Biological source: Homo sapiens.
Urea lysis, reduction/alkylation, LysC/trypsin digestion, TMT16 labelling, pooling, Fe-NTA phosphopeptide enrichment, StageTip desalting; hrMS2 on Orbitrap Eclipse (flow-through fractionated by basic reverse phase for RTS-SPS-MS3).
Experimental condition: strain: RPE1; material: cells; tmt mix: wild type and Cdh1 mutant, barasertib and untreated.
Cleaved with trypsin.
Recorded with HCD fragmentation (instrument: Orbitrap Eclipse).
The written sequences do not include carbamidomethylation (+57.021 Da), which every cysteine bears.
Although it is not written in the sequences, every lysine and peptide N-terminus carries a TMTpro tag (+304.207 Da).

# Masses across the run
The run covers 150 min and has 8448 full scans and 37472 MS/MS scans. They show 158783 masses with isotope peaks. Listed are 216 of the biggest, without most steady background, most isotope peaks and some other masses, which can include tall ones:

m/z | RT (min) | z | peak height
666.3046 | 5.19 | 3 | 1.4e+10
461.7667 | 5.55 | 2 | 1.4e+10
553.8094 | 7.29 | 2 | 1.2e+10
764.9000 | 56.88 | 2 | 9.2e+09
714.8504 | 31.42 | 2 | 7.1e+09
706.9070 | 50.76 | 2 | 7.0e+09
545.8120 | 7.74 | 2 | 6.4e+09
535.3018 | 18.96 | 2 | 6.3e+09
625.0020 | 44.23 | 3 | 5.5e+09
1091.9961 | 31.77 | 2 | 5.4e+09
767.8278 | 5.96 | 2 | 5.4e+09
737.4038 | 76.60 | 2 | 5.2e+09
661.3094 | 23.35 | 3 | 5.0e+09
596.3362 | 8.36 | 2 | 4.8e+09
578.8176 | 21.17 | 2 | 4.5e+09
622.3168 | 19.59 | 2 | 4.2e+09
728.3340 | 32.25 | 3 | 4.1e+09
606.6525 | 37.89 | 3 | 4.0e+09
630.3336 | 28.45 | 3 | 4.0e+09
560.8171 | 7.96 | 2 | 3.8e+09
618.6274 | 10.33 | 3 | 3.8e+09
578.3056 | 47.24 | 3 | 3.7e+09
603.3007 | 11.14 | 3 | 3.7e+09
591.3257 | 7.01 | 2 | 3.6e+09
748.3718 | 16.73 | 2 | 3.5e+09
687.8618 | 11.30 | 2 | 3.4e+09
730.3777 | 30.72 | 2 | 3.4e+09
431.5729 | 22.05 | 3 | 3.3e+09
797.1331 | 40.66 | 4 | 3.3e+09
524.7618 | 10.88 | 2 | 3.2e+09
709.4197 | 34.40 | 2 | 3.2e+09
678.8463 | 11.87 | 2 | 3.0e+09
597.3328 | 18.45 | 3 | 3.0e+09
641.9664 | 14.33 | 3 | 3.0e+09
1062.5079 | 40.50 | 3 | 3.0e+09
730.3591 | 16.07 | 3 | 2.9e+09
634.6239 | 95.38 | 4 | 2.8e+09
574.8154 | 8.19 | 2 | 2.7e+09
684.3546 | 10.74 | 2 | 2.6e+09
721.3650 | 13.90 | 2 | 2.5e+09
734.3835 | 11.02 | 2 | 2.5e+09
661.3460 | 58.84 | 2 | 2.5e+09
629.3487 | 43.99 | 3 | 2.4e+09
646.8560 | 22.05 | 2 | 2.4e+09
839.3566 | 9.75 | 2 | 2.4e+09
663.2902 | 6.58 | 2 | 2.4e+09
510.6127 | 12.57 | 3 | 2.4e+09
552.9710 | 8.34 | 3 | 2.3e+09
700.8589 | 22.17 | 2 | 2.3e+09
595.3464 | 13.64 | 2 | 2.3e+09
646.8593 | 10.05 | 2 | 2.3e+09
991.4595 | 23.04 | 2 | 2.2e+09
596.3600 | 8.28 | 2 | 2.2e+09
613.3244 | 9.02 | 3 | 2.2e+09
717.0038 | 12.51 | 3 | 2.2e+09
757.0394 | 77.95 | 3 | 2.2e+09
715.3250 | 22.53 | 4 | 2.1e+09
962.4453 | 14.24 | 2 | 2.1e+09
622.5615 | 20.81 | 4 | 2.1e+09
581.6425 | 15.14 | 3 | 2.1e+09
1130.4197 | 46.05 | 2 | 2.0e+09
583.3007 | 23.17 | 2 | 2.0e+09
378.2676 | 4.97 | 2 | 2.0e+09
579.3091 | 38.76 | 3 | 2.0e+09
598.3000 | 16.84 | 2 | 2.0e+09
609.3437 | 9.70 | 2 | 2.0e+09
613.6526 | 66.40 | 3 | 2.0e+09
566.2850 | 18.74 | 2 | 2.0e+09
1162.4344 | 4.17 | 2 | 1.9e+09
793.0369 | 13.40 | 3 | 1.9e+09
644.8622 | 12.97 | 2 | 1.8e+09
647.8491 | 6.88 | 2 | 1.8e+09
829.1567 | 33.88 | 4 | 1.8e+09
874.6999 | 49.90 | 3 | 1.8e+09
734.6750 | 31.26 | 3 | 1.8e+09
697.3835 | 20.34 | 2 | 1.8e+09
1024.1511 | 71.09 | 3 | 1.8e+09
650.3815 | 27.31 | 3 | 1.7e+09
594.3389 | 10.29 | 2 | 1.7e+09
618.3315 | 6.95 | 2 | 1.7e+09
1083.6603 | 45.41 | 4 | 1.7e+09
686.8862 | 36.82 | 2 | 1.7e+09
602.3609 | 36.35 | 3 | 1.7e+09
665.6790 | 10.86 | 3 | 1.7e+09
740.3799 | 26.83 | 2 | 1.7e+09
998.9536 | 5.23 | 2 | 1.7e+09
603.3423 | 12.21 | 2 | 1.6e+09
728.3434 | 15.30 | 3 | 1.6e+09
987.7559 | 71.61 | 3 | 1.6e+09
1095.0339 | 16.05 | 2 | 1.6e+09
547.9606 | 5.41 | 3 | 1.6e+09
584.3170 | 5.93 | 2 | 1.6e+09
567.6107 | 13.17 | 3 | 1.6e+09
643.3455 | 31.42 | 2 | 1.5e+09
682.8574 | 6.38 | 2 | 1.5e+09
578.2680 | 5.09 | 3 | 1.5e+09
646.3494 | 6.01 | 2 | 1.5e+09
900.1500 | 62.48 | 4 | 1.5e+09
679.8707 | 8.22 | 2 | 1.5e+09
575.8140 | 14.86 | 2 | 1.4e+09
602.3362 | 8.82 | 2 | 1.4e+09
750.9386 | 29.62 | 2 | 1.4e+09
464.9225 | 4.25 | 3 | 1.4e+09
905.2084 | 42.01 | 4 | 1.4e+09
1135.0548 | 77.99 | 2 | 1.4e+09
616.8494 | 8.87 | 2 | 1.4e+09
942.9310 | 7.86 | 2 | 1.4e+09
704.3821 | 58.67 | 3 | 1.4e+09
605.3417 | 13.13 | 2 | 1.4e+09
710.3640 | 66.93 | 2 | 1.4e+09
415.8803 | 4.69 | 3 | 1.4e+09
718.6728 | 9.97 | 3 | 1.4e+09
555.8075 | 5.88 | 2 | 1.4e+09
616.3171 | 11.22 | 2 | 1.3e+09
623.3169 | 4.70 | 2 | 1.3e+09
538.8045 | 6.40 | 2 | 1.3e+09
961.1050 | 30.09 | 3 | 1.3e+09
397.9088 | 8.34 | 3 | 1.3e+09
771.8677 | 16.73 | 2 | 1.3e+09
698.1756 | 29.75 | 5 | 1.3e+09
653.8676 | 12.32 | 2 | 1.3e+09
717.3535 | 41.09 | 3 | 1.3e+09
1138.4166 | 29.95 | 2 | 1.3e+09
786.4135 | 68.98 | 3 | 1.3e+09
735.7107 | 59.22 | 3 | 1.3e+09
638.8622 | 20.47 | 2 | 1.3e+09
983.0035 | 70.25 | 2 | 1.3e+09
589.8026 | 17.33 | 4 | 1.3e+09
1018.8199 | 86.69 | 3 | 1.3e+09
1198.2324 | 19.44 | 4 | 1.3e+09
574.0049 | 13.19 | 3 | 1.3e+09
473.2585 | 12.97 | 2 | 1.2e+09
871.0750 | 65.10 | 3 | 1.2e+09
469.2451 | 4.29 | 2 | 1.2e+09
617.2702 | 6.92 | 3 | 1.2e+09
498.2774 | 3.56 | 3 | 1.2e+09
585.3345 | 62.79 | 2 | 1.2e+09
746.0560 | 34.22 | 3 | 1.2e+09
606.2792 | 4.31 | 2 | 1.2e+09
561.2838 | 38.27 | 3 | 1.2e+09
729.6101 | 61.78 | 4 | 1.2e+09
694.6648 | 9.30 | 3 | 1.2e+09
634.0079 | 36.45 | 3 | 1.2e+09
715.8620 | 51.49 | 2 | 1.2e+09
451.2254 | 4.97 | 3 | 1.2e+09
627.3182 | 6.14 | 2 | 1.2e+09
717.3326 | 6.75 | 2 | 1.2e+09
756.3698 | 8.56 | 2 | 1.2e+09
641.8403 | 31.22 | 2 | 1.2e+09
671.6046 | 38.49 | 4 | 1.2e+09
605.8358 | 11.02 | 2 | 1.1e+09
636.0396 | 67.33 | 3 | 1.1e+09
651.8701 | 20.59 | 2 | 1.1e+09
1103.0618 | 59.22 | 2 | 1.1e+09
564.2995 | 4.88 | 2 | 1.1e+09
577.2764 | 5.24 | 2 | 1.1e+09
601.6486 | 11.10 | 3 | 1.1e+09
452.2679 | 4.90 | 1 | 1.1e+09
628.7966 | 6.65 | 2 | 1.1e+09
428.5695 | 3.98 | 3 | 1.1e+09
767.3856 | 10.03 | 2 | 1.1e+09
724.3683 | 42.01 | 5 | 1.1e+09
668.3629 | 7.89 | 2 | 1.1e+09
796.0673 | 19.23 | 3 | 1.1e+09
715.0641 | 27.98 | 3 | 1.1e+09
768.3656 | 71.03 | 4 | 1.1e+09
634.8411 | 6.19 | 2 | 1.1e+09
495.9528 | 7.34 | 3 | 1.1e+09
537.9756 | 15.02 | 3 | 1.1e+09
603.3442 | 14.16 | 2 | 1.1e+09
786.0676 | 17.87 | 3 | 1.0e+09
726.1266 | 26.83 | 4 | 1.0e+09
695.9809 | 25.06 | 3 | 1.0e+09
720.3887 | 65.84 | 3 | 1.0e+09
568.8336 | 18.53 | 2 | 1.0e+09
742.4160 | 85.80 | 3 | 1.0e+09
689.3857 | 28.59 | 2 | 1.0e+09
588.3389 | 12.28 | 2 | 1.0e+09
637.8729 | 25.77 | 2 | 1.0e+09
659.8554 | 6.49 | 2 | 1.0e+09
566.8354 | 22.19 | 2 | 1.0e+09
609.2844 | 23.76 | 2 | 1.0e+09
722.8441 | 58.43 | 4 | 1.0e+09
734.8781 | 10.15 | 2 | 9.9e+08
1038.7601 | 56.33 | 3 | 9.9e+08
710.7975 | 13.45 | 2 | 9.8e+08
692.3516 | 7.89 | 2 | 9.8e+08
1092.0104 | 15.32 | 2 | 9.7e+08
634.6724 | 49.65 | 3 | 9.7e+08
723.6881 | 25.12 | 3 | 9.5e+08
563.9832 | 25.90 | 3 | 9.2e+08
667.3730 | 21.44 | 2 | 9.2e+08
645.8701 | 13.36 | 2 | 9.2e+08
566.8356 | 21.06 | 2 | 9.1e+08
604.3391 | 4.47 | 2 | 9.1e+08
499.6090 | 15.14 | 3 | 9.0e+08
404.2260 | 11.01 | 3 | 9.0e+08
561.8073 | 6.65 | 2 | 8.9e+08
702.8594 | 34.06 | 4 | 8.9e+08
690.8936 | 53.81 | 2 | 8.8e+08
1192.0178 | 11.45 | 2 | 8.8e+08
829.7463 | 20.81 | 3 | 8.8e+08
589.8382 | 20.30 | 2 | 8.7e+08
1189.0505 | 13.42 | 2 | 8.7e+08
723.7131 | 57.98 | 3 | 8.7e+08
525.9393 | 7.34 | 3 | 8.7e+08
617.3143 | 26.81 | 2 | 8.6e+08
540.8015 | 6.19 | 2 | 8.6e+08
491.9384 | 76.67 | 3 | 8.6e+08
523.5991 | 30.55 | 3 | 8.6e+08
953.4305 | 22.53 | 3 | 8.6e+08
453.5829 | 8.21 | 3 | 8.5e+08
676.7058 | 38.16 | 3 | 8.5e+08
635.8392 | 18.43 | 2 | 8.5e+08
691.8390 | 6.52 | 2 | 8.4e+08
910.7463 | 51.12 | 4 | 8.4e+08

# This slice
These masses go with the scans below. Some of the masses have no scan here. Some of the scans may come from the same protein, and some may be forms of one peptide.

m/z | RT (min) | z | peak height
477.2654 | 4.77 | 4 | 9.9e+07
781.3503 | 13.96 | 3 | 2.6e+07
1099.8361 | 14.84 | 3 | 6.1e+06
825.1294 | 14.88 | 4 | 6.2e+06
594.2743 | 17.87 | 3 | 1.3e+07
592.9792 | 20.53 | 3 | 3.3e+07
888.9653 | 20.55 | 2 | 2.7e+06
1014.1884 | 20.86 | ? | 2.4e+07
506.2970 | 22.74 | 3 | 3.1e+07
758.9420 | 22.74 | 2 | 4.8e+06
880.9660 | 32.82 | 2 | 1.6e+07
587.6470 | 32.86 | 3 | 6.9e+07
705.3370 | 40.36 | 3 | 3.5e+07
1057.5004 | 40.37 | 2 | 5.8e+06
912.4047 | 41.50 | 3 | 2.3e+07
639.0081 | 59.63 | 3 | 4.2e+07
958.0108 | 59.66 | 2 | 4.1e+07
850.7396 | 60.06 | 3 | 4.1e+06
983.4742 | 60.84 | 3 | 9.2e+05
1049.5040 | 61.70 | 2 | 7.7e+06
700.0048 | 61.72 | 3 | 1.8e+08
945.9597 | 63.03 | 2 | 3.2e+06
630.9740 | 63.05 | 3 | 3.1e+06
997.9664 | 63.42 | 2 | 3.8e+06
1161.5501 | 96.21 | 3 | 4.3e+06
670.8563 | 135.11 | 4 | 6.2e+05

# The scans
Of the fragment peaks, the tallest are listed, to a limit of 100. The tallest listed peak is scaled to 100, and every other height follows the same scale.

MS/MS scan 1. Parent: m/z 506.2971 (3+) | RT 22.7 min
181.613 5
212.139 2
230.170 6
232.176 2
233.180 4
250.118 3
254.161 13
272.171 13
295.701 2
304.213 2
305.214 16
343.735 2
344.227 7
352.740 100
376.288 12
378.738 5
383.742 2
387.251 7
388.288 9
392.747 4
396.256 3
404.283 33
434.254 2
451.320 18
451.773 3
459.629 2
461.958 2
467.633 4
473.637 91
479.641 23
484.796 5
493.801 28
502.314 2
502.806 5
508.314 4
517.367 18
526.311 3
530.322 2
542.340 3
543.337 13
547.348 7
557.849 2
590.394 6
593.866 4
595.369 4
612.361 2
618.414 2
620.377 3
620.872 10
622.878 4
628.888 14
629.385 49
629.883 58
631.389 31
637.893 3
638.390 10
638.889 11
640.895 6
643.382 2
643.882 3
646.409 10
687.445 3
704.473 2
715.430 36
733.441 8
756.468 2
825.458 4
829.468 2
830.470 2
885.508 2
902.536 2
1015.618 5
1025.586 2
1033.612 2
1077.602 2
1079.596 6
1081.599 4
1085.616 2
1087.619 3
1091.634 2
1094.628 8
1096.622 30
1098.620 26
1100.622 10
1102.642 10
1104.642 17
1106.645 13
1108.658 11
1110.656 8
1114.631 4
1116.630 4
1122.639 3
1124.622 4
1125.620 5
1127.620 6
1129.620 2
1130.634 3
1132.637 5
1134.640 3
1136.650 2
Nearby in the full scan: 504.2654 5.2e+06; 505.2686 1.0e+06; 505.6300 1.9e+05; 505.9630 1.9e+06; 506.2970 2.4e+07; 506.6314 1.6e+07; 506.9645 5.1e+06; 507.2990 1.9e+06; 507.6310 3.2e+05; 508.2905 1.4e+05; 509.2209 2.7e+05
Peak identities:
y2-NH3 2+ 295.70
y2 2+ 304.21
cleaved tag 305.21
y3-NH3 2+ 344.23
y3 2+ 352.74
a1 376.29
y4-H3PO4 2+ 387.25
b1 404.28
y1 451.32
y5-H3PO4 2+ 451.77
p-H3PO4 3+ 473.64
b6-H3PO4 2+ 484.80
y6-H3PO4 2+ 508.31
b2 517.37
y2-NH3 590.39
a3 618.41
b3 646.41
y3-NH3 687.45
y3 704.47
b4-H3PO4 715.43
y5-H3PO4 902.54
y6-H3PO4 1015.62
Peptide matches:
1) VLES(+79.97)PRK, 0.99
Source protein: Triple functional domain protein (TRIO, O75962)

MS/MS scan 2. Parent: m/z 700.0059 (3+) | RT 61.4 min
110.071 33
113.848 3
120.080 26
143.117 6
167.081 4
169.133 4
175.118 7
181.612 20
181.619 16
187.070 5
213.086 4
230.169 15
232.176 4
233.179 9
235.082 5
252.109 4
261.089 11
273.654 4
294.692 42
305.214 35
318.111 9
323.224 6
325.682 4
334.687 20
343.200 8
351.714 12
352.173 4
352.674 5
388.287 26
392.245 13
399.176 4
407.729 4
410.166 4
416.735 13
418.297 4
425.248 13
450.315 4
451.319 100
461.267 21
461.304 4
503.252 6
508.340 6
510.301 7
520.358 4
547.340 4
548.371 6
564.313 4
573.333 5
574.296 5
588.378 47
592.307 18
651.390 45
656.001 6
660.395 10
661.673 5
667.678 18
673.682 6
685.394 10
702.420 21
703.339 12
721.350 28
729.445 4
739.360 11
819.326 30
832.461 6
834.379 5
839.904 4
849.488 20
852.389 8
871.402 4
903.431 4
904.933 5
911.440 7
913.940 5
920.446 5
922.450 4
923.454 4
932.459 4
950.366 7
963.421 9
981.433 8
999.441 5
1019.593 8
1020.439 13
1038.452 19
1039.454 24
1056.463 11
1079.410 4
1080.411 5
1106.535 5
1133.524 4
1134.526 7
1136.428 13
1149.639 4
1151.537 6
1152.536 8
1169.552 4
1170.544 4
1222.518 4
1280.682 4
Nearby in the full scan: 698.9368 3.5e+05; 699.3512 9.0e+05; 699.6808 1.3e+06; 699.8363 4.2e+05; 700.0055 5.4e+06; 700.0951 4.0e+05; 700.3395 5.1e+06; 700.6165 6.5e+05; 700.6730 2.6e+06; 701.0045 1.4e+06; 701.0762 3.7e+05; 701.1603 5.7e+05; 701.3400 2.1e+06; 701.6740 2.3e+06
Peak identities:
Imm-H 110.07
Imm-F 120.08
int EG 187.07
int NH 252.11
int ME 261.09
y2 2+ 294.69
cleaved tag 305.21
int MEG 318.11
y3-NH3 2+ 343.20
y3 2+ 351.71
b1 392.25
int FNH 399.18
y4-NH3 2+ 416.74
y4 2+ 425.25
y1 451.32
b2-H3PO4 461.27
y6 2+ 510.30
y2 588.38
b3-H3PO4 592.31
y3-NH3 685.39
y3 702.42
b4-H3PO4 721.35
b4 819.33
y4-NH3 832.46
y4 849.49
b5-H3PO4 852.39
b5 950.37
b6-H3PO4 981.43
y6 1019.59
b7-H3PO4 1038.45
b7-H3PO4 isotope 1039.45
b6 1079.41
b6 isotope 1080.41
b7 1136.43
b8-H3PO4 1151.54
b8-H3PO4 isotope 1152.54
Peptide matches:
1) SS(+79.97)MEMEGIFNHK, 0.95
Source protein: Triple functional domain protein (TRIO, O75962)

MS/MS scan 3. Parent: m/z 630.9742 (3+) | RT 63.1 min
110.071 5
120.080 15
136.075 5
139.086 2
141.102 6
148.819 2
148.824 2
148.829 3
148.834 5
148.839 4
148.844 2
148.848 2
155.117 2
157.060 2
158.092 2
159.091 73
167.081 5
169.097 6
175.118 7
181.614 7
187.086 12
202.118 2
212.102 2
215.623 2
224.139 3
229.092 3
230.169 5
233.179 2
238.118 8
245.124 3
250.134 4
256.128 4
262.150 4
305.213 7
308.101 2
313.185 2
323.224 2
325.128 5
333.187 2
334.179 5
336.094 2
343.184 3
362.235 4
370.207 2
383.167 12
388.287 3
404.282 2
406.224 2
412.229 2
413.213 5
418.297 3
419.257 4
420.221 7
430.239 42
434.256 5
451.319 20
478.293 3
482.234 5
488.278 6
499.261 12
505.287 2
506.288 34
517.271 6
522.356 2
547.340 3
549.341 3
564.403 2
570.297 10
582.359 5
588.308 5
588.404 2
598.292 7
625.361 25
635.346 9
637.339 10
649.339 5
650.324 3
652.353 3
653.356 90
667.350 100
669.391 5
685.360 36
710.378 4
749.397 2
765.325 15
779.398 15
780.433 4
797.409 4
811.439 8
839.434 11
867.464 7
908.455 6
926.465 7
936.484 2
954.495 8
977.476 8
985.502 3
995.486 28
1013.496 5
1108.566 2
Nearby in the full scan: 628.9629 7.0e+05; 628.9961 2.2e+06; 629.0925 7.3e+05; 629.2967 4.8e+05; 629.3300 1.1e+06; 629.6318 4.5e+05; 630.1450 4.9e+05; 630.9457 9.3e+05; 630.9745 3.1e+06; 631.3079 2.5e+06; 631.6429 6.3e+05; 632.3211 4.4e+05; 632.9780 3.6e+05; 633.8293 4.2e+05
Peak identities:
Imm-F 120.08
int PA-CO 141.10
y1-NH3 158.09
Imm-W 159.09
int PA 169.10
y1 175.12
y4 2+ 215.62
int PAS-H2O 238.12
y2-NH3 245.12
y5-H3PO4 2+ 250.13
int PAS 256.13
y2 262.15
cleaved tag 305.21
y3 333.19
y7-H3PO4 2+ 334.18
int PAS(+79.97) 336.09
b1 362.24
y7 2+ 383.17
y4-H2O 412.23
y4-NH3 413.21
b2 419.26
y4 430.24
a3 478.29
b3-H2O 488.28
y5-H3PO4 499.26
b3 506.29
y6-H3PO4 570.30
a4 625.36
b4-H2O 635.35
b4 653.36
y7-H3PO4 667.35
y7 765.33
y8-H3PO4 780.43
a5 811.44
b5 839.43
y9-H3PO4 867.46
b6-H2O 908.46
b6 926.47
y10-H3PO4 954.50
a7 985.50
b7-H2O 995.49
b7 1013.50
b8-H2O 1108.57
Peptide matches:
1) GGSFWSSIPAS(+79.97)PASR, 0.99
Source protein: Triple functional domain protein (TRIO, O75962)

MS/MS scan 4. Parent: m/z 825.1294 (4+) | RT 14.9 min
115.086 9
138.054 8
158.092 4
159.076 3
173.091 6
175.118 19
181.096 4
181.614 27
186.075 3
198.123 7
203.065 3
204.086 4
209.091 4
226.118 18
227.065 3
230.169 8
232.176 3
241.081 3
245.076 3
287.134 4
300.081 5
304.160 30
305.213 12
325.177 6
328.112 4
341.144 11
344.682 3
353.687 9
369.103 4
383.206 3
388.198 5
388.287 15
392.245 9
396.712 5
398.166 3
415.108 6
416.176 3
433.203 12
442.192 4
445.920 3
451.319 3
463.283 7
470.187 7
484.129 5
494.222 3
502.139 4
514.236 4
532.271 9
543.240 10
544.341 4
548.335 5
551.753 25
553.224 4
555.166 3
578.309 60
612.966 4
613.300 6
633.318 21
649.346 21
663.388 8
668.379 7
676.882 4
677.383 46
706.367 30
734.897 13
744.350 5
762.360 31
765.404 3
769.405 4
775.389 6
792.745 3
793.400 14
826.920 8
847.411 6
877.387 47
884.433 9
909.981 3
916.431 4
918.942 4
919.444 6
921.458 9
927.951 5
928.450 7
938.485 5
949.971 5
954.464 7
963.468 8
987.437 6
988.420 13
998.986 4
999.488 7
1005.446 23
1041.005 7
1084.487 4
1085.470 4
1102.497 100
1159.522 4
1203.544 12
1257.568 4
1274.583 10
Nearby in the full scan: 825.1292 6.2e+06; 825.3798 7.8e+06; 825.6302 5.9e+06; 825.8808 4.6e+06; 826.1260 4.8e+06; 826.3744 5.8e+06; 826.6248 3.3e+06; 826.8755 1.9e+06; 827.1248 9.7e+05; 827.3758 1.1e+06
Peak identities:
y1-NH3 158.09
int SA 159.08
int AT 173.09
y1 175.12
int PQ-CO 198.12
int DS 203.07
int PQ 226.12
int DE-H2O 227.07
int DE 245.08
y2-NH3 287.13
y2 304.16
cleaved tag 305.21
int PQD 341.14
b1 392.25
y3-NH3 416.18
y3 433.20
int TPQD 442.19
b2 463.28
int PQDE 470.19
y8-H2O 2+ 494.22
y4 532.27
y9-NH3 2+ 543.24
int KD 548.34
y9 2+ 551.75
b3 578.31
y5 633.32
b4 649.35
b8-H2O 2+ 668.38
b8 2+ 677.38
b5 706.37
b9 2+ 734.90
y6-H2O 744.35
y6 762.36
a6 765.40
b10-H3PO4 2+ 769.41
b6-H2O 775.39
b6 793.40
b11-H3PO4 2+ 826.92
y7 877.39
b12-H3PO4 2+ 884.43
b7 921.46
b13-H3PO4 2+ 927.95
b13-H3PO4 2+ isotope 928.45
b14-H3PO4 2+ 963.47
y8-H2O 987.44
y8-NH3 988.42
b15-H3PO4 2+ 998.99
b15-H3PO4 2+ isotope 999.49
y8 1005.45
y9-H2O 1084.49
y9-NH3 1085.47
y9 1102.50
y10 1203.54
y11 1274.58
Peptide matches:
1) SADAGSQKDS(+79.97)DDSAATPQDETVEER, 0.98
Source protein: Triple functional domain protein (TRIO, O75962)

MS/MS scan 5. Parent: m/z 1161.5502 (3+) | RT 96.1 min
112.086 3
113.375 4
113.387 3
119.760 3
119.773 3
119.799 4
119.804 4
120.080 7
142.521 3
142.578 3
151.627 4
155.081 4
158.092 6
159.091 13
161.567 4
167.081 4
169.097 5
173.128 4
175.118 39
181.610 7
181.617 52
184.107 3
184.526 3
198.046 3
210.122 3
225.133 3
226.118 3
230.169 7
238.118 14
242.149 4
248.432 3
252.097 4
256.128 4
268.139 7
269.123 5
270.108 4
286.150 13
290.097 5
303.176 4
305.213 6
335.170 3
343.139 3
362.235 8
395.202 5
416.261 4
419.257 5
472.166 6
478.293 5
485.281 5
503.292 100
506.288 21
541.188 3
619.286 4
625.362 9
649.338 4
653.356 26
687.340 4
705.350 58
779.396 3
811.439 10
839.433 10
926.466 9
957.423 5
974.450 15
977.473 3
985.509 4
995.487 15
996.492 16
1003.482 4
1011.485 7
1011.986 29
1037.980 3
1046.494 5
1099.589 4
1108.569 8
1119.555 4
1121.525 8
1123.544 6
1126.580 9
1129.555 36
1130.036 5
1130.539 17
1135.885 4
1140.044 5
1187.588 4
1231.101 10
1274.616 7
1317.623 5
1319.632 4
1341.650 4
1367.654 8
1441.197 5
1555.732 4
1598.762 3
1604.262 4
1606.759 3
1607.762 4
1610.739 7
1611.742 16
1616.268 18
Against scan 3, this peptide measures about 1591.73 Da heavier. The peaks in common include that scan's b1, b2, b3, b4, b5, b6 and y1. Moved by the same mass, divided by the ion's charge: that scan's y4 2+ to 1011.49 (y19 2+ here).
Peak identities:
Imm-R-NH3 112.09
Imm-F 120.08
int PG 155.08
y1-NH3 158.09
Imm-W 159.09
int PA 169.10
y1 175.12
int PAS-H2O 238.12
int LQ 242.15
int PAS 256.13
int PGD 270.11
y2-NH3 286.15
int SDS 290.10
y2 303.18
cleaved tag 305.21
b1 362.24
y3 416.26
b2 419.26
int PGDSD 472.17
a3 478.29
y4-H2O 485.28
y4 503.29
b3 506.29
a4 625.36
b4 653.36
y6-H2O 687.34
y6 705.35
a5 811.44
b5 839.43
b6 926.47
y9-NH3 957.42
y9 974.45
b7-H2O 995.49
b7-H2O isotope 996.49
y19 2+ 1011.49
b8-H2O 1108.57
y10 1121.53
b8 1126.58
y22-H3PO4 2+ 1130.04
y15 1610.74
b13-H2O 1611.74
Peptide matches:
1) GGSFWSSIPAS(+79.97)PASRPGSFTFPGDSDSLQR, 0.95
Source protein: Triple functional domain protein (TRIO, O75962)

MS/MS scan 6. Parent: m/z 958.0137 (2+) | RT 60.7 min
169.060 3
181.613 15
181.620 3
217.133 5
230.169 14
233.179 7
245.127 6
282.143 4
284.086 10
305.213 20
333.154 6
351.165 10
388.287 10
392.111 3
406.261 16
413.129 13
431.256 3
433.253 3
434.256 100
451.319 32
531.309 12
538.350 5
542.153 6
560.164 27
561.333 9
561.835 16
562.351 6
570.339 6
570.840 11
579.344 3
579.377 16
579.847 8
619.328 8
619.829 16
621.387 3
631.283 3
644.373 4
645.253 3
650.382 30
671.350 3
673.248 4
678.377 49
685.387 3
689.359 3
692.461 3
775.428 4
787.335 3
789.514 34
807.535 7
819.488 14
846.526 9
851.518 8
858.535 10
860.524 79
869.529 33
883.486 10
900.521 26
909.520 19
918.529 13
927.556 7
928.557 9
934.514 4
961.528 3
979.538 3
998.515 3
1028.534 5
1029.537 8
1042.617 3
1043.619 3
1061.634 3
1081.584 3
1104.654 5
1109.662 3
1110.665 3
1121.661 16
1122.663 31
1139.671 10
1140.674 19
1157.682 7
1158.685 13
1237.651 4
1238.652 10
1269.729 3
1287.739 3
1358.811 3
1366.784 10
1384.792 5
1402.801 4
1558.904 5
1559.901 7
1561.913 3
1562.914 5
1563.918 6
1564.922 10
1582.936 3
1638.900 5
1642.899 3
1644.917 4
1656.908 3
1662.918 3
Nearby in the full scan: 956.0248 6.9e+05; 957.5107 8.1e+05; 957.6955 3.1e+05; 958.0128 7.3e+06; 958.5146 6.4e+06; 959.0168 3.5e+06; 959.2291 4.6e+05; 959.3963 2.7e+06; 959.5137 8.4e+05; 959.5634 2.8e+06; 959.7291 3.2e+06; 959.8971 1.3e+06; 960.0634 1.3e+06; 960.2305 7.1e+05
Peak identities:
int PPS 282.14
cleaved tag 305.21
a1 406.26
b1 434.26
y1 451.32
b2 531.31
y2-NH3 562.35
y8-H3PO4 2+ 570.34
y2 579.38
y8 2+ 619.33
a3 650.38
b3 678.38
y3 692.46
b4 775.43
y4 789.51
y5-H3PO4 858.54
b7-H3PO4 1028.53
y7-H3PO4 1042.62
y7-H3PO4 isotope 1043.62
y8-H3PO4 1139.67
y8 1237.65
Peptide matches:
1) EPFPPSS(+79.97)PLQK, 0.95
Source protein: Triple functional domain protein (TRIO, O75962)

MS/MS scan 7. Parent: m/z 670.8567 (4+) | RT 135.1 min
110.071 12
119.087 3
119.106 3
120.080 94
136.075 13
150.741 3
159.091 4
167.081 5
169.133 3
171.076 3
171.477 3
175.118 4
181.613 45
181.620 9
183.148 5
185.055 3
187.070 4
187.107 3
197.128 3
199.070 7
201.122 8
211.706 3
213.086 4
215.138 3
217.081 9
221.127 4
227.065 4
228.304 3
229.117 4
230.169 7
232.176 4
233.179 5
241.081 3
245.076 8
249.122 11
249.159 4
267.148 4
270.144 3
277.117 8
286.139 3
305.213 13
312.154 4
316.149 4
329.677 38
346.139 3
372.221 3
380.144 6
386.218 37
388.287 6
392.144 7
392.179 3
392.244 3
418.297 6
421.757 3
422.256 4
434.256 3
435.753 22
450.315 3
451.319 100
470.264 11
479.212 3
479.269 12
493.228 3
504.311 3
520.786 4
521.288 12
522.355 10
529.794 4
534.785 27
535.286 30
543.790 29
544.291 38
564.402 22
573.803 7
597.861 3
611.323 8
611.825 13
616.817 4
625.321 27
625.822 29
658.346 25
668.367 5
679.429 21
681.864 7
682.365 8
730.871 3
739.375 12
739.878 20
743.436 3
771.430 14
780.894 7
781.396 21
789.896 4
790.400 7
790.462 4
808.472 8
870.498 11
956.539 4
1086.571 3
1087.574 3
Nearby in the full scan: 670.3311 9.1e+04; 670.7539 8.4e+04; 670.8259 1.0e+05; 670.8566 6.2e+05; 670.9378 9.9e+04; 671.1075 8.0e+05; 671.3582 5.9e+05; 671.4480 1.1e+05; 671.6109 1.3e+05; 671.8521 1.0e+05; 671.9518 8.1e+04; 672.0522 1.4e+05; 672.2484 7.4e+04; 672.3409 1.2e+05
Peak identities:
Imm-H 110.07
Imm-F 120.08
Imm-Y 136.08
int VS 187.11
int SE-H2O 199.07
int ID-CO 201.12
int SE 217.08
int TF-CO 221.13
int ED-H2O 227.07
int ID 229.12
int ED 245.08
int TF 249.12
int FE 277.12
cleaved tag 305.21
int VSE 316.15
b3 2+ 329.68
int SEY 380.14
b4 2+ 386.22
int FED 392.14
int YID 392.18
b1 392.24
b5 2+ 435.75
y1 451.32
b6-H2O 2+ 470.26
int VSEY 479.21
b6 2+ 479.27
int SEYI 493.23
b2 521.29
b7-H2O 2+ 534.79
b7-H2O 2+ isotope 535.29
b7 2+ 543.79
b7 2+ isotope 544.29
y2 564.40
b8 2+ 625.32
b8 2+ isotope 625.82
b3 658.35
y3 679.43
b9 2+ 681.86
b9 2+ isotope 682.37
b10 2+ 739.38
b10 2+ isotope 739.88
a4 743.44
b4 771.43
b11-H2O 2+ 780.89
b11 2+ 789.90
y4-H2O 790.46
y4 808.47
b5 870.50
b7 1086.57
b7 isotope 1087.57
Peptide matches:
1) SEHIVSEYIDTFFEDLK, 0.99
Source protein: Triple functional domain protein (TRIO, O75962)

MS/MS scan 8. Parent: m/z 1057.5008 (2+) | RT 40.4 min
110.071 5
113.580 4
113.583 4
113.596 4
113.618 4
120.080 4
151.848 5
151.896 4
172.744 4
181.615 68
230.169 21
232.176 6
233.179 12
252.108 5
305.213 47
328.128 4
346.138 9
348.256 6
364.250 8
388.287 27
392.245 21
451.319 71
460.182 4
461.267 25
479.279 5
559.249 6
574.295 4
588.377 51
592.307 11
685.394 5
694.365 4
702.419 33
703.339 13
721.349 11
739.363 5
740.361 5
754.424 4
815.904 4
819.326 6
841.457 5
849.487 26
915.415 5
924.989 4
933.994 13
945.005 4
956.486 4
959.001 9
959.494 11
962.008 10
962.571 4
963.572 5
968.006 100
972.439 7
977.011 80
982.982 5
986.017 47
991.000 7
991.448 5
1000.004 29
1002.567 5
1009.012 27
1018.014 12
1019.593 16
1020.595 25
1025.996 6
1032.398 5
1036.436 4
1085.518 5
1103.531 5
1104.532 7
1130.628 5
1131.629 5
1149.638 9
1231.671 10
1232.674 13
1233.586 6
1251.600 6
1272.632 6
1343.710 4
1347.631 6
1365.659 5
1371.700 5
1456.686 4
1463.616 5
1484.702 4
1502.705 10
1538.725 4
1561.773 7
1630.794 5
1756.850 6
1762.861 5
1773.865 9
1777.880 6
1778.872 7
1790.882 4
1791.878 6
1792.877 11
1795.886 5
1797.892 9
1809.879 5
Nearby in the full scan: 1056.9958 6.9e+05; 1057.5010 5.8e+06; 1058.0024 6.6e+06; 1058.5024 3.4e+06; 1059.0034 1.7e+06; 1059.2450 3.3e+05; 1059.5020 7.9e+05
Relative to scan 2, this peptide measures about 15.99 Da heavier. The peaks in common include that scan's b1, b4, y1, y2, y3, y4 and y6.
Peak identities:
Imm-H 110.07
Imm-F 120.08
cleaved tag 305.21
a1 364.25
b1 392.25
y1 451.32
b2-H3PO4 461.27
b2 559.25
y2 588.38
b3-H3PO4 592.31
y3-NH3 685.39
y3 702.42
b4-H3PO4 721.35
b4 819.33
y4 849.49
y5 962.57
y5 isotope 963.57
y6-NH3 1002.57
y6 1019.59
y7-H2O 1130.63
y7-H2O isotope 1131.63
y8-CH4SO 1231.67
y8-CH4SO isotope 1232.67
y10-NH3 1538.73
Peptide matches:
1) SS(+79.97)MEM(+15.99)EGIFNHK, 0.98
Source protein: Triple functional domain protein (TRIO, O75962)

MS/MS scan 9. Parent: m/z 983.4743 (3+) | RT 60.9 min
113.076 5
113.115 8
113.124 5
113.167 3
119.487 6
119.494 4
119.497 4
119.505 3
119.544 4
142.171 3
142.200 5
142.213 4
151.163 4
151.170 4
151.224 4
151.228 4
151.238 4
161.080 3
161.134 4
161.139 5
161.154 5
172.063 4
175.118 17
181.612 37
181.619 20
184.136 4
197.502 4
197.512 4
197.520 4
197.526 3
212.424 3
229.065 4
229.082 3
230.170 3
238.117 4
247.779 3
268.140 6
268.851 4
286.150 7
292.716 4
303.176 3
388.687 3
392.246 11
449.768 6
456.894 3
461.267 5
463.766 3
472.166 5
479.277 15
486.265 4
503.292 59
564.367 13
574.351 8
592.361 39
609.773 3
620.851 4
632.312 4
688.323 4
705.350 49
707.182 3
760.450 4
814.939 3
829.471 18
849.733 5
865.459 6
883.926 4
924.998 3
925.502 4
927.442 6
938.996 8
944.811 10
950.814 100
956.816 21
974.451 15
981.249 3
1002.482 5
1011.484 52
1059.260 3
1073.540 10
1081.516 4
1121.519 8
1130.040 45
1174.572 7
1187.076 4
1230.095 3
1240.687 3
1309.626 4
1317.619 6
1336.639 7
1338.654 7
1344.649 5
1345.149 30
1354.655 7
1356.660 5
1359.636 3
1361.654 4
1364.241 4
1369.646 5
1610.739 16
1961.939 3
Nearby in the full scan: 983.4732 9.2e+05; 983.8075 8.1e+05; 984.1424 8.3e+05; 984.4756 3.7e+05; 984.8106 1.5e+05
Relative to scan 5, this peptide measures about 534.23 Da lighter. The peaks in common include scan 5's y1, y2, y4, y6, y9, y10, y15 and y19 2+. Moved by the same mass: scan 5's b6 to 392.25 (b1 here), b8 to 592.36 (b3 here).
Peak identities:
y1 175.12
y2-NH3 286.15
y2 303.18
b1 392.25
b2-H2O 461.27
int PGDSD 472.17
b2 479.28
y4-NH3 486.27
y4 503.29
a3 564.37
b3-H2O 574.35
b3 592.36
b10-H3PO4 2+ 620.85
y6-NH3 688.32
y6 705.35
b5 760.45
b14-H3PO4 2+ 814.94
b6-H3PO4 829.47
b15-H3PO4 2+ 865.46
y16 2+ 883.93
b6 927.44
b16-H3PO4 2+ 939.00
p-H3PO4 3+ 950.81
y9 974.45
y19-H2O 2+ 1002.48
y19 2+ 1011.48
b19-H3PO4 2+ 1073.54
y21-H3PO4 2+ 1081.52
y10 1121.52
y22-H3PO4 2+ 1130.04
b21-H3PO4 2+ 1174.57
y24-H3PO4 2+ 1230.10
b10-H3PO4 1240.69
y12 1369.65
y15 1610.74
Peptide matches:
1) SSIPAS(+79.97)PASRPGSFTFPGDSDSLQR, 0.99
Source protein: Triple functional domain protein (TRIO, O75962)

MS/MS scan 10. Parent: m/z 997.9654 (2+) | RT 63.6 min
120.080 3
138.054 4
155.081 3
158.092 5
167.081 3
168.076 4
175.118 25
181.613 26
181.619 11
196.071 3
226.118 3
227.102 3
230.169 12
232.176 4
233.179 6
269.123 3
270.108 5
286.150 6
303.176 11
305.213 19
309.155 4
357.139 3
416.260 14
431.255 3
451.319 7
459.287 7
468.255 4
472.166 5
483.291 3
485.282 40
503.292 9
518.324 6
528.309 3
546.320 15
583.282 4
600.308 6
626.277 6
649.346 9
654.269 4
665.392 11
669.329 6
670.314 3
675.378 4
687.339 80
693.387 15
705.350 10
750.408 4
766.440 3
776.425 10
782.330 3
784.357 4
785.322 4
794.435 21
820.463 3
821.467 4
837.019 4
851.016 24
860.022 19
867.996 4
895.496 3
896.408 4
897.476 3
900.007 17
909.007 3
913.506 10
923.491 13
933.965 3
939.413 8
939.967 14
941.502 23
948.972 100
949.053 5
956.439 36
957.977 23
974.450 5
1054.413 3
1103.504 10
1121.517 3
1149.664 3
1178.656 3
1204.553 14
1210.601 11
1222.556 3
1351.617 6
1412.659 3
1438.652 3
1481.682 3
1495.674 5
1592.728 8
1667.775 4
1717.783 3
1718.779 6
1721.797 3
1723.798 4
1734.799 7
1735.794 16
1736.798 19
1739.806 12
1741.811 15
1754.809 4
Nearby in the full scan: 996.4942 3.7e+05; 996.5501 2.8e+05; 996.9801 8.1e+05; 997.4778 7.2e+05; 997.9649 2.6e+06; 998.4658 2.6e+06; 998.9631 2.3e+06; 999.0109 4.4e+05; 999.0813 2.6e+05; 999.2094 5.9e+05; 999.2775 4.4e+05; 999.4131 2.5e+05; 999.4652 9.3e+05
Against scan 5, this peptide measures about 1487.71 Da lighter. Shared peaks include that scan's y1, y2 and y3.
Peak identities:
Imm-F 120.08
int PG 155.08
y1-NH3 158.09
y1 175.12
int PGD 270.11
y2-NH3 286.15
y2 303.18
cleaved tag 305.21
int PGDS 357.14
y3 416.26
b2 459.29
int PGDSD 472.17
y4-H3PO4 485.28
a3 518.32
b3-H2O 528.31
b3 546.32
y5-H3PO4 600.31
a4 665.39
b4-H2O 675.38
y6-H3PO4 687.34
b4 693.39
a5 766.44
b5-H2O 776.43
y6 785.32
b5 794.44
a6 913.51
b6-H2O 923.49
b6 941.50
p-H3PO4 2+ 948.97
y9-H3PO4 956.44
y9 1054.41
y10-H3PO4 1103.50
y11-H3PO4 1204.55
b9 1210.60
y12-H3PO4 1351.62
b11 1412.66
y13-H3PO4 1438.65
b12-H3PO4 1481.68
y14-H3PO4 1495.67
Peptide matches:
1) PGSFTFPGDSDS(+79.97)LQR, 0.98
Source protein: Triple functional domain protein (TRIO, O75962)

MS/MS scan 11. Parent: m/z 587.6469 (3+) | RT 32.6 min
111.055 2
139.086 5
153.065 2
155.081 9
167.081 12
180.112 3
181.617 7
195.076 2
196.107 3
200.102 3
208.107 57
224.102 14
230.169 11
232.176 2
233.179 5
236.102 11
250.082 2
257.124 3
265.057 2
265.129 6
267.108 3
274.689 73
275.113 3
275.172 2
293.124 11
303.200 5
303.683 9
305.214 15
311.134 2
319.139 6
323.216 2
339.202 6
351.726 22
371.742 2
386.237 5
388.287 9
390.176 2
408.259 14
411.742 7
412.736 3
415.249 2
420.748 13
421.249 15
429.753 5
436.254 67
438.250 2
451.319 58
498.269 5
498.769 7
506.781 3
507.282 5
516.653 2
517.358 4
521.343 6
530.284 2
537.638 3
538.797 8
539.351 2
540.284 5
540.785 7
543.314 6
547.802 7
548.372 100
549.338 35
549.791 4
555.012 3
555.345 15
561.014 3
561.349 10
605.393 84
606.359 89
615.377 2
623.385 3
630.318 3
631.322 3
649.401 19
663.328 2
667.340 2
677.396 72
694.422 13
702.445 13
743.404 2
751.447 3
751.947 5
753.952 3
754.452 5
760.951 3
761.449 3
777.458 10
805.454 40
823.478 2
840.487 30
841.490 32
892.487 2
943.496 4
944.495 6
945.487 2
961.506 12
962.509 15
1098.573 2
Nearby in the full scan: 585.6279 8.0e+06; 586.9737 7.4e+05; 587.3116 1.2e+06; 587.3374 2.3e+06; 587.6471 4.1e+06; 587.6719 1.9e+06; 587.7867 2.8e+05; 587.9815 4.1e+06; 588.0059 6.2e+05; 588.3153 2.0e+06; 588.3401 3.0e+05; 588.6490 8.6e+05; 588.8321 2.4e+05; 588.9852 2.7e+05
Peak identities:
int PG 155.08
int AQ 200.10
int GAQ 257.12
int S(+79.97)P 265.06
y2 2+ 274.69
y3 2+ 303.20
cleaved tag 305.21
y4 2+ 351.73
y5-H3PO4 2+ 386.24
a1 408.26
y6-H3PO4 2+ 429.75
b1 436.25
y1 451.32
a2 521.34
y2 548.37
b2 549.34
y3 605.39
b3 606.36
a4 649.40
b4 677.40
y4 702.45
a5 777.46
b5 805.45
b6 892.49
b7-H3PO4 961.51
Peptide matches:
1) MIGAQSS(+79.97)PGPK, 0.99
Source protein: Triple functional domain protein (TRIO, O75962)

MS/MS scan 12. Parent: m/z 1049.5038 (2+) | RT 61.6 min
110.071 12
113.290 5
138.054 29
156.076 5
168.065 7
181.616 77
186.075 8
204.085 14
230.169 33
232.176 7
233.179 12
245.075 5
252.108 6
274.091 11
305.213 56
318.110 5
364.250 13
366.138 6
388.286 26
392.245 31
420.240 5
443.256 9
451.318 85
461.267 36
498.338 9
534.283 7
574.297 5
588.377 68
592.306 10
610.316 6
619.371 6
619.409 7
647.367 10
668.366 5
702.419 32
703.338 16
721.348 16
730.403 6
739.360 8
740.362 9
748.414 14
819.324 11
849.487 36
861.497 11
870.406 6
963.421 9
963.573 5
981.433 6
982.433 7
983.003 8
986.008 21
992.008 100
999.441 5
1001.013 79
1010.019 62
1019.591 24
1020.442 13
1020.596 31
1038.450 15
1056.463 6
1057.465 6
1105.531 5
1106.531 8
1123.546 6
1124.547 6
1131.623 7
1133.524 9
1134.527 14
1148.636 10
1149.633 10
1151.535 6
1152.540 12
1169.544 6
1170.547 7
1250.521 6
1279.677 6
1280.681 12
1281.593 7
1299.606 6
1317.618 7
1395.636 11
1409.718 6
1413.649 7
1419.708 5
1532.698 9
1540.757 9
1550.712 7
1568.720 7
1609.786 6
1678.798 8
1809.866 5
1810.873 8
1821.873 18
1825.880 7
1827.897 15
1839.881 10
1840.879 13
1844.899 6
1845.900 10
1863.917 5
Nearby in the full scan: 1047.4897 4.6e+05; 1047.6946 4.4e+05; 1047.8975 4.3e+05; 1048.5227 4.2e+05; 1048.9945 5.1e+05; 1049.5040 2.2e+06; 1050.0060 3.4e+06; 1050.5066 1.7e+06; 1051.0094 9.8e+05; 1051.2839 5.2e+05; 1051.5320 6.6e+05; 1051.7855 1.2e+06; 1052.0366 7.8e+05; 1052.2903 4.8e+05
Same neutral mass as scan 2, at another charge and at about the same time. The peaks in common include scan 2's b1, b4, y1, y2, y3, y4 and y6.
Peak identities:
Imm-H 110.07
cleaved tag 305.21
int MEG 318.11
a1 364.25
b1 392.25
y1 451.32
b2-H3PO4 461.27
y2 588.38
b3-H3PO4 592.31
y3 702.42
b4-H3PO4 721.35
b4 819.32
y4 849.49
b6-H3PO4 981.43
b6-H3PO4 isotope 982.43
y6 1019.59
b7-H3PO4 1038.45
y7 1148.64
y7 isotope 1149.63
b8-H3PO4 1151.54
y8 1279.68
Peptide matches:
1) SS(+79.97)MEMEGIFNHK, 0.98
Source protein: Triple functional domain protein (TRIO, O75962)

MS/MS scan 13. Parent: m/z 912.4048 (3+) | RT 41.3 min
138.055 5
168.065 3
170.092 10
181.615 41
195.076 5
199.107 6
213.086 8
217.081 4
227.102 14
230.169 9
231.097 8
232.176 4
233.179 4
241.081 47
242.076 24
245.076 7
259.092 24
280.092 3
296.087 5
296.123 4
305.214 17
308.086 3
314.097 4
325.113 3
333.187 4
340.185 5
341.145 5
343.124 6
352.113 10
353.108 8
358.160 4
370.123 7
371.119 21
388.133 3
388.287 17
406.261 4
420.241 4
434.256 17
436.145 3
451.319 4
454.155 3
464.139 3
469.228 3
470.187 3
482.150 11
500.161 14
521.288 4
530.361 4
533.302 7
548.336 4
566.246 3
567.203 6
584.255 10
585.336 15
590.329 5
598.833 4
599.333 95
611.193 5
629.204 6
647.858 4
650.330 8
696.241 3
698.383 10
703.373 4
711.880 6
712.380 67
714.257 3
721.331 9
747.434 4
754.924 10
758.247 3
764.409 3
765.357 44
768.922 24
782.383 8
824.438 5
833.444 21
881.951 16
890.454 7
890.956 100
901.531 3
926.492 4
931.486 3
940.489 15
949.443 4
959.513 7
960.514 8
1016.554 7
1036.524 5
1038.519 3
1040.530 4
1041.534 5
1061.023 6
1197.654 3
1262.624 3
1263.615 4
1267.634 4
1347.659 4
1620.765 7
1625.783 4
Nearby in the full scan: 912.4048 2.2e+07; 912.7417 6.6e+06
Peak identities:
cleaved tag 305.21
y3 333.19
b1 420.24
y5 533.30
b4 721.33
y7 747.43
b6 949.44
y9 959.51
y9 isotope 960.51
Peptide matches:
1) DGEDLDS(+79.97)QGDGSSQPDTISIASR via the M+1 peak, 0.15
2) DGEDLDSQGDGS(+79.97)SQPDTISIASR via the M+1 peak, 0.05
3) DGEDLDSQGDGSS(+79.97)QPDTISIASR via the M+1 peak, 0.05
Source protein: Triple functional domain protein (TRIO, O75962), if the peptide is right

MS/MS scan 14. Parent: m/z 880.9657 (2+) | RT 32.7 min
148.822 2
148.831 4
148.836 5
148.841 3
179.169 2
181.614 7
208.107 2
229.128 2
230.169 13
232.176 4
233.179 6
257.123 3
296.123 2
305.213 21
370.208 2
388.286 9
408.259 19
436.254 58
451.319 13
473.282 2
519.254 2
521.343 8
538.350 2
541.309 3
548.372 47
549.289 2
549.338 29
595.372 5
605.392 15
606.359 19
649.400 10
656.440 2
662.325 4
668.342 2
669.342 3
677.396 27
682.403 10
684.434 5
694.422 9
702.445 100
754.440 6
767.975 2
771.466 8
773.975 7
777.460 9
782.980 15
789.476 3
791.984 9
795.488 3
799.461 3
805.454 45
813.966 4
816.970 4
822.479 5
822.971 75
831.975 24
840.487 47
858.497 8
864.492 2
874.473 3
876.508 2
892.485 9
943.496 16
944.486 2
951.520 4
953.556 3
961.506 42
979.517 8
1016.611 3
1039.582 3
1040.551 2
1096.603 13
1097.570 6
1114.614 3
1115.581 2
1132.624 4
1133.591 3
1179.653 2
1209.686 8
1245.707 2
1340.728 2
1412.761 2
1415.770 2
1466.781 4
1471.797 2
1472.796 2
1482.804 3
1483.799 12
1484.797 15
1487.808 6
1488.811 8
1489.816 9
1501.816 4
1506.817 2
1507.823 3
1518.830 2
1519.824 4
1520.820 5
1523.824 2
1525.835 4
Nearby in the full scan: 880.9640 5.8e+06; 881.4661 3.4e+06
Same neutral mass as scan 11, in a different charge state and at about the same time. Shared peaks include that scan's b3, b4, b5, b6, y1, y2, y3 and y4.
Peak identities:
int GAQ 257.12
cleaved tag 305.21
int IGAQ 370.21
a1 408.26
b1 436.25
y1 451.32
a2 521.34
y2 548.37
b2 549.34
y3 605.39
b3 606.36
a4 649.40
b4 677.40
y4-H2O 684.43
y4 702.45
y5-H3PO4 771.47
a5 777.46
b5 805.45
p-H3PO4 2+ 831.98
y6-H3PO4 858.50
a6 864.49
b6-H2O 874.47
b6 892.49
b7-H3PO4 961.51
y9-H3PO4 1114.61
b9-H3PO4 1115.58
Peptide matches:
1) MIGAQSS(+79.97)PGPK, 0.98
Source protein: Triple functional domain protein (TRIO, O75962)

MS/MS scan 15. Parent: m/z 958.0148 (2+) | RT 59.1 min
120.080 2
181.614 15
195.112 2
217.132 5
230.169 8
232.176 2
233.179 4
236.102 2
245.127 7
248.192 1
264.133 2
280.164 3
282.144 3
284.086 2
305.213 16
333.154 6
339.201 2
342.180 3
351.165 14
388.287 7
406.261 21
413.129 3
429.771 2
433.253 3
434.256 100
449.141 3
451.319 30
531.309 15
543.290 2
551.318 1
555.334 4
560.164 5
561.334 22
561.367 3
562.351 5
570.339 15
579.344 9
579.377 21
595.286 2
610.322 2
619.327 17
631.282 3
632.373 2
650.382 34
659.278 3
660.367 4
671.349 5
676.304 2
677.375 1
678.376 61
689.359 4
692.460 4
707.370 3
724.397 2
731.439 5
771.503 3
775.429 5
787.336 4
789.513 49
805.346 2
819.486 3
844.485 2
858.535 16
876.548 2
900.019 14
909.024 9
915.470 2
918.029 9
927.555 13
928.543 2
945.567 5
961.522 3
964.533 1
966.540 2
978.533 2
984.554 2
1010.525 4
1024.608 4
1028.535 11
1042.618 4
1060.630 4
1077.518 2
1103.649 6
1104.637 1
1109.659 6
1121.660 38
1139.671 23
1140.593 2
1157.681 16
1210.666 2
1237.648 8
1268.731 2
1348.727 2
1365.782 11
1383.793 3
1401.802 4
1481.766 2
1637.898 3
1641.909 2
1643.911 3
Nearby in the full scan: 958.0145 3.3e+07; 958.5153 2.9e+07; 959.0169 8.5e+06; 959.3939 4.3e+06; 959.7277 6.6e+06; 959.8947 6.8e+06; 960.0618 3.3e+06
Same precursor as scan 6, but 2 min earlier. Shared peaks include that scan's b3, b4, y1, y2, y3, y4, y8 and y8 2+.
Peak identities:
Imm-F 120.08
int PP 195.11
int PF-CO 217.13
int PF 245.13
int PPS-H2O 264.13
int PPS 282.14
cleaved tag 305.21
int PLQ 339.20
int PFP 342.18
a1 406.26
y5-H3PO4 2+ 429.77
b1 434.26
int PPSS(+79.97) 449.14
y1 451.32
b2 531.31
y2-H2O 561.37
y2-NH3 562.35
y8-H3PO4 2+ 570.34
y2 579.38
y8-H2O 2+ 610.32
y8 2+ 619.33
a3 650.38
int PPSS(+79.97)PL 659.28
b3-H2O 660.37
b3 678.38
y3 692.46
y4-H2O 771.50
b4 775.43
y4 789.51
y5-H3PO4 858.54
p-H3PO4 2+ 909.02
y6-H3PO4 945.57
b7-H3PO4 1028.54
y7-H3PO4 1042.62
y8-H3PO4 1139.67
y7 1140.59
y8 1237.65
y10-H3PO4 1383.79
y10 1481.77
Peptide matches:
1) EPFPPSS(+79.97)PLQK, 0.90
2) EPFPPS(+79.97)SPLQK, 0.05
Source protein: Triple functional domain protein (TRIO, O75962)

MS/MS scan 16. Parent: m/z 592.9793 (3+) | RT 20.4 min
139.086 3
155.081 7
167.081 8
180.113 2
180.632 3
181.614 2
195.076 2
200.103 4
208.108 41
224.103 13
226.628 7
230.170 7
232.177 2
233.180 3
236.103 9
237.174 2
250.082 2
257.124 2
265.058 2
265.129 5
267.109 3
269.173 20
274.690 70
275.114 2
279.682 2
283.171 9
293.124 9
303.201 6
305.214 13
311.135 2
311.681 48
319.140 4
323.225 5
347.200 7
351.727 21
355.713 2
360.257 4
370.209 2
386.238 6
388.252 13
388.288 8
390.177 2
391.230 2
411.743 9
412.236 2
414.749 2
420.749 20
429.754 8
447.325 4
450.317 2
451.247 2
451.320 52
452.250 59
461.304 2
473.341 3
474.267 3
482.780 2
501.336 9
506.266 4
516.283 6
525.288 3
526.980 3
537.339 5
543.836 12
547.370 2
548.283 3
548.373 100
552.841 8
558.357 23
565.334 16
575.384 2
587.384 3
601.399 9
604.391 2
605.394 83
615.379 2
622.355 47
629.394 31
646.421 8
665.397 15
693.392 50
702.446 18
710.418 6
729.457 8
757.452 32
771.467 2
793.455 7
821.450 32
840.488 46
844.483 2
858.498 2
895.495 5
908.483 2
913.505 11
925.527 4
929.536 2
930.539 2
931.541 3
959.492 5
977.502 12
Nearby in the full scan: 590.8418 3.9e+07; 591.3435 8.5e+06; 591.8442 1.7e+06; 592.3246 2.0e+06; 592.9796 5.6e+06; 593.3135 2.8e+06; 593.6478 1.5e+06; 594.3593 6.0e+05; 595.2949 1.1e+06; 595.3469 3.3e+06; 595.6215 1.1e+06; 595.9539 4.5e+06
Relative to scan 11, the neutral mass is about 16.00 Da heavier. Recurring here: scan 11's y1, y2, y2 2+, y3, y3 2+, y4 and y4 2+. Shifted by that mass: that scan's b1 to 452.25, b2 to 565.33, b3 to 622.36, b4 to 693.39, b5 to 821.45.
Peak identities:
int PG 155.08
int AQ 200.10
int GAQ 257.12
int S(+79.97)P 265.06
y2 2+ 274.69
y3 2+ 303.20
cleaved tag 305.21
y4 2+ 351.73
int IGAQ 370.21
y5-H3PO4 2+ 386.24
y6-H3PO4 2+ 429.75
y1 451.32
b1 452.25
b2-CH4SO 501.34
a2 537.34
y2 548.37
b3-CH4SO 558.36
b2 565.33
y3-H2O 587.38
y3 605.39
b3 622.36
b4-CH4SO 629.39
a4 665.40
b4 693.39
y4 702.45
b5-CH4SO 757.45
y5-H3PO4 771.47
a5 793.46
b5 821.45
b6-CH4SO 844.48
y6-H3PO4 858.50
b6 908.48
b7-H3PO4 977.50
Peptide matches:
1) M(+15.99)IGAQSS(+79.97)PGPK, 0.98
Source protein: Triple functional domain protein (TRIO, O75962)

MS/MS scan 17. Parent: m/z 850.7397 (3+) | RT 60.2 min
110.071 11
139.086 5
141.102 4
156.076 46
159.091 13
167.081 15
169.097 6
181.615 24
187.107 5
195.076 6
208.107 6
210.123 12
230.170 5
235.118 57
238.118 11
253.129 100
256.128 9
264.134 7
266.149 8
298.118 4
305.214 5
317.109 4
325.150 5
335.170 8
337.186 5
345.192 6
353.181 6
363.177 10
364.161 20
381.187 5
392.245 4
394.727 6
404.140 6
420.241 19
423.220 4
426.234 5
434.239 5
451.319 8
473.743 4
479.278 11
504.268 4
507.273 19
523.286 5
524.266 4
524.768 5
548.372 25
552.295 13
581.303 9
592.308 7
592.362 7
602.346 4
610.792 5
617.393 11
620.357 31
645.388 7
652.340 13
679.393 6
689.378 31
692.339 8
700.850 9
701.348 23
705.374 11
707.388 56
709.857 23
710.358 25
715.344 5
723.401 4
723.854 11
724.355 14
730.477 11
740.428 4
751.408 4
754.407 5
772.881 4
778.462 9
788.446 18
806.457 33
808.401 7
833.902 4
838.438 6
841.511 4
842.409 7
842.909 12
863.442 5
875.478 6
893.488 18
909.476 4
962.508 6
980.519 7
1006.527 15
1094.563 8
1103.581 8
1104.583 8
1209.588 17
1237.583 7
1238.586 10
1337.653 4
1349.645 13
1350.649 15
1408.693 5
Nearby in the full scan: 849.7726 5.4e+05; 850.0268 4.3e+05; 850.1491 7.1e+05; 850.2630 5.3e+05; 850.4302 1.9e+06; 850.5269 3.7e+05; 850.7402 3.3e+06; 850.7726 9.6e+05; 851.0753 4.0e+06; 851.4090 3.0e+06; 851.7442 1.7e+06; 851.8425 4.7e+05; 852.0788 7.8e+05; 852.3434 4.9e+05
Peak identities:
Imm-H 110.07
int PA-CO 141.10
y1 156.08
int PA 169.10
int SV 187.11
y2-H2O 235.12
int PAS-H2O 238.12
y2 253.13
int PAS 256.13
int PPA 266.15
cleaved tag 305.21
int SND 317.11
int PPAS 353.18
y3-H2O 363.18
y3-NH3 364.16
y3 381.19
a1 392.25
int SSND 404.14
b1 420.24
int SLQP 426.23
a2 479.28
b2 507.27
int PPASVA 523.29
y11 2+ 552.30
y5 581.30
a3 592.36
b3-H2O 602.35
b3 620.36
y6 652.34
a4 679.39
b4-H2O 689.38
b4 707.39
y7 751.41
a5 778.46
b5-H2O 788.45
b5 806.46
y8 838.44
b6-H2O 875.48
b6 893.49
y9 909.48
b7-H2O 962.51
b7 980.52
y10 1006.53
b8 1094.56
y11 1103.58
y11 isotope 1104.58
b9 1209.59
b11-H3PO4 1349.65
b11-H3PO4 isotope 1350.65
Peptide matches:
1) DSLSVSSNDAS(+79.97)PPASVASLQPH, 0.99
Source protein: Triple functional domain protein (TRIO, O75962)

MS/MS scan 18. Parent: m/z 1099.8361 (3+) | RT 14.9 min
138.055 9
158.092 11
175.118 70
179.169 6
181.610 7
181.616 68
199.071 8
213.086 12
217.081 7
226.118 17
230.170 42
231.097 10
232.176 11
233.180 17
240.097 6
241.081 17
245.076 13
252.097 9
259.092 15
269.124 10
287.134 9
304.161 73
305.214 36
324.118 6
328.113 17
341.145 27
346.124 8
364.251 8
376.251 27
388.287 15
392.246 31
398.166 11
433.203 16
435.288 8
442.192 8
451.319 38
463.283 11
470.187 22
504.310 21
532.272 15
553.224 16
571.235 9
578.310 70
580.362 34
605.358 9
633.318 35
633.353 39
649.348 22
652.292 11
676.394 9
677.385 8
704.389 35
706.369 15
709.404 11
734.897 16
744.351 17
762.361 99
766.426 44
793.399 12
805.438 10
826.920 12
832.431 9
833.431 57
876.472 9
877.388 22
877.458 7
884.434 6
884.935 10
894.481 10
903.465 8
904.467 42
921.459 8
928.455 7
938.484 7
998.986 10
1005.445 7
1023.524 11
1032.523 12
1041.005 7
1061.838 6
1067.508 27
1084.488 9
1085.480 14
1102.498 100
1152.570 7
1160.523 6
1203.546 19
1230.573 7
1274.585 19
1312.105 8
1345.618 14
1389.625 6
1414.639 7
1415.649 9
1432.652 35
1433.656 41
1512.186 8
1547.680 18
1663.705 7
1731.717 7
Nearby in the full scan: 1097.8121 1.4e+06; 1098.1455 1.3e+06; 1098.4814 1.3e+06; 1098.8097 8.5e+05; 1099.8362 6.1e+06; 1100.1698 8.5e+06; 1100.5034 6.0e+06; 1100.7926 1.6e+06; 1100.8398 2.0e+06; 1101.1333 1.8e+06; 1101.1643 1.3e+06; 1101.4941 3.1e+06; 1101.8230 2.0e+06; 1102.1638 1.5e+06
The same neutral mass as scan 4, in a different charge state and at about the same time. The peaks in common include scan 4's y4, y5, y6, y7, y8, y9, y10 and y11.
Peak identities:
y1-NH3 158.09
y1 175.12
int ET-H2O 213.09
int DE-CO 217.08
int PQ 226.12
int ET 231.10
int EE-H2O 241.08
int DE 245.08
int EE 259.09
y2-NH3 287.13
y2 304.16
cleaved tag 305.21
int DET-H2O 328.11
int PQD 341.15
int DET 346.12
a1 364.25
b1 392.25
y3 433.20
a2 435.29
int TPQD 442.19
b2 463.28
int PQDE 470.19
y4 532.27
int PQDET 571.24
b3 578.31
y5 633.32
b4 649.35
int QKD 676.39
b8 2+ 677.39
b5 706.37
b9 2+ 734.90
y6-H2O 744.35
y6 762.36
b6 793.40
b11-H3PO4 2+ 826.92
y7 877.39
b12-H3PO4 2+ 884.43
b12-H3PO4 2+ isotope 884.94
b7 921.46
b15-H3PO4 2+ 998.99
y8 1005.45
y9-H2O 1084.49
y9-NH3 1085.48
y9 1102.50
y10 1203.55
y11 1274.59
y12 1345.62
y13-H2O 1414.64
y13-H2O isotope 1415.65
y13 1432.65
y13 isotope 1433.66
y14 1547.68
y16-H3PO4 1731.72
Peptide matches:
1) SADAGSQKDS(+79.97)DDSAATPQDETVEER, 0.99
Source protein: Triple functional domain protein (TRIO, O75962)

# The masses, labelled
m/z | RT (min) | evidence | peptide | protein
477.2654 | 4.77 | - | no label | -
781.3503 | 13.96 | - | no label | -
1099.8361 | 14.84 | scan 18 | SADAGSQKDS(+79.97)DDSAATPQDETVEER | TRIO
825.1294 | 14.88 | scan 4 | SADAGSQKDS(+79.97)DDSAATPQDETVEER | TRIO
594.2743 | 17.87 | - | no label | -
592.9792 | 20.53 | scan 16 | M(+15.99)IGAQSS(+79.97)PGPK | TRIO
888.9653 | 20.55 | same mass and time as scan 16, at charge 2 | M(+15.99)IGAQSS(+79.97)PGPK | TRIO
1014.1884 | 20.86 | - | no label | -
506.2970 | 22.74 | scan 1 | VLES(+79.97)PRK | TRIO
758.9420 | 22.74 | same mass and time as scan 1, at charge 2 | VLES(+79.97)PRK | TRIO
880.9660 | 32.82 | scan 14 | MIGAQSS(+79.97)PGPK | TRIO
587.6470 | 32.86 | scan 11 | MIGAQSS(+79.97)PGPK | TRIO
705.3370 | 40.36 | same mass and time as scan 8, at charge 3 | SS(+79.97)MEM(+15.99)EGIFNHK | TRIO
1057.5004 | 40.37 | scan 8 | SS(+79.97)MEM(+15.99)EGIFNHK | TRIO
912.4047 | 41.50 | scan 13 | DGEDLDS(+79.97)QGDGSSQPDTISIASR via the M+1 peak (only a guess) | TRIO, if the peptide is right
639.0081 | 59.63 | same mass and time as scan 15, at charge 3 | EPFPPSS(+79.97)PLQK (site uncertain) | TRIO
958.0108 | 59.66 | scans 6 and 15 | EPFPPSS(+79.97)PLQK | TRIO
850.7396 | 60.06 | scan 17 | DSLSVSSNDAS(+79.97)PPASVASLQPH | TRIO
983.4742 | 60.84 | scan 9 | SSIPAS(+79.97)PASRPGSFTFPGDSDSLQR | TRIO
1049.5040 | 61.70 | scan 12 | SS(+79.97)MEMEGIFNHK | TRIO
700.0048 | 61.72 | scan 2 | SS(+79.97)MEMEGIFNHK | TRIO
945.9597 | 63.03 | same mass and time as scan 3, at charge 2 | GGSFWSSIPAS(+79.97)PASR | TRIO
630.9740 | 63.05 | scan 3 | GGSFWSSIPAS(+79.97)PASR | TRIO
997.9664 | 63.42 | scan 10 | PGSFTFPGDSDS(+79.97)LQR | TRIO
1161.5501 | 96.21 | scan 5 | GGSFWSSIPAS(+79.97)PASRPGSFTFPGDSDSLQR | TRIO
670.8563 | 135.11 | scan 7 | SEHIVSEYIDTFFEDLK | TRIO

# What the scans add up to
- Scans 1, 2, 3, 4, 5, 6, 7, 8, 9, 10, 11, 12, 14, 15, 16, 17 and 18: 11 peptides of Triple functional domain protein (TRIO, O75962). These scans cover residues 1723-1767, 1809-1833, 2068-2084, 2414-2420 and 2471-2511 of its 3097 residues. Scan 13 may belong here too.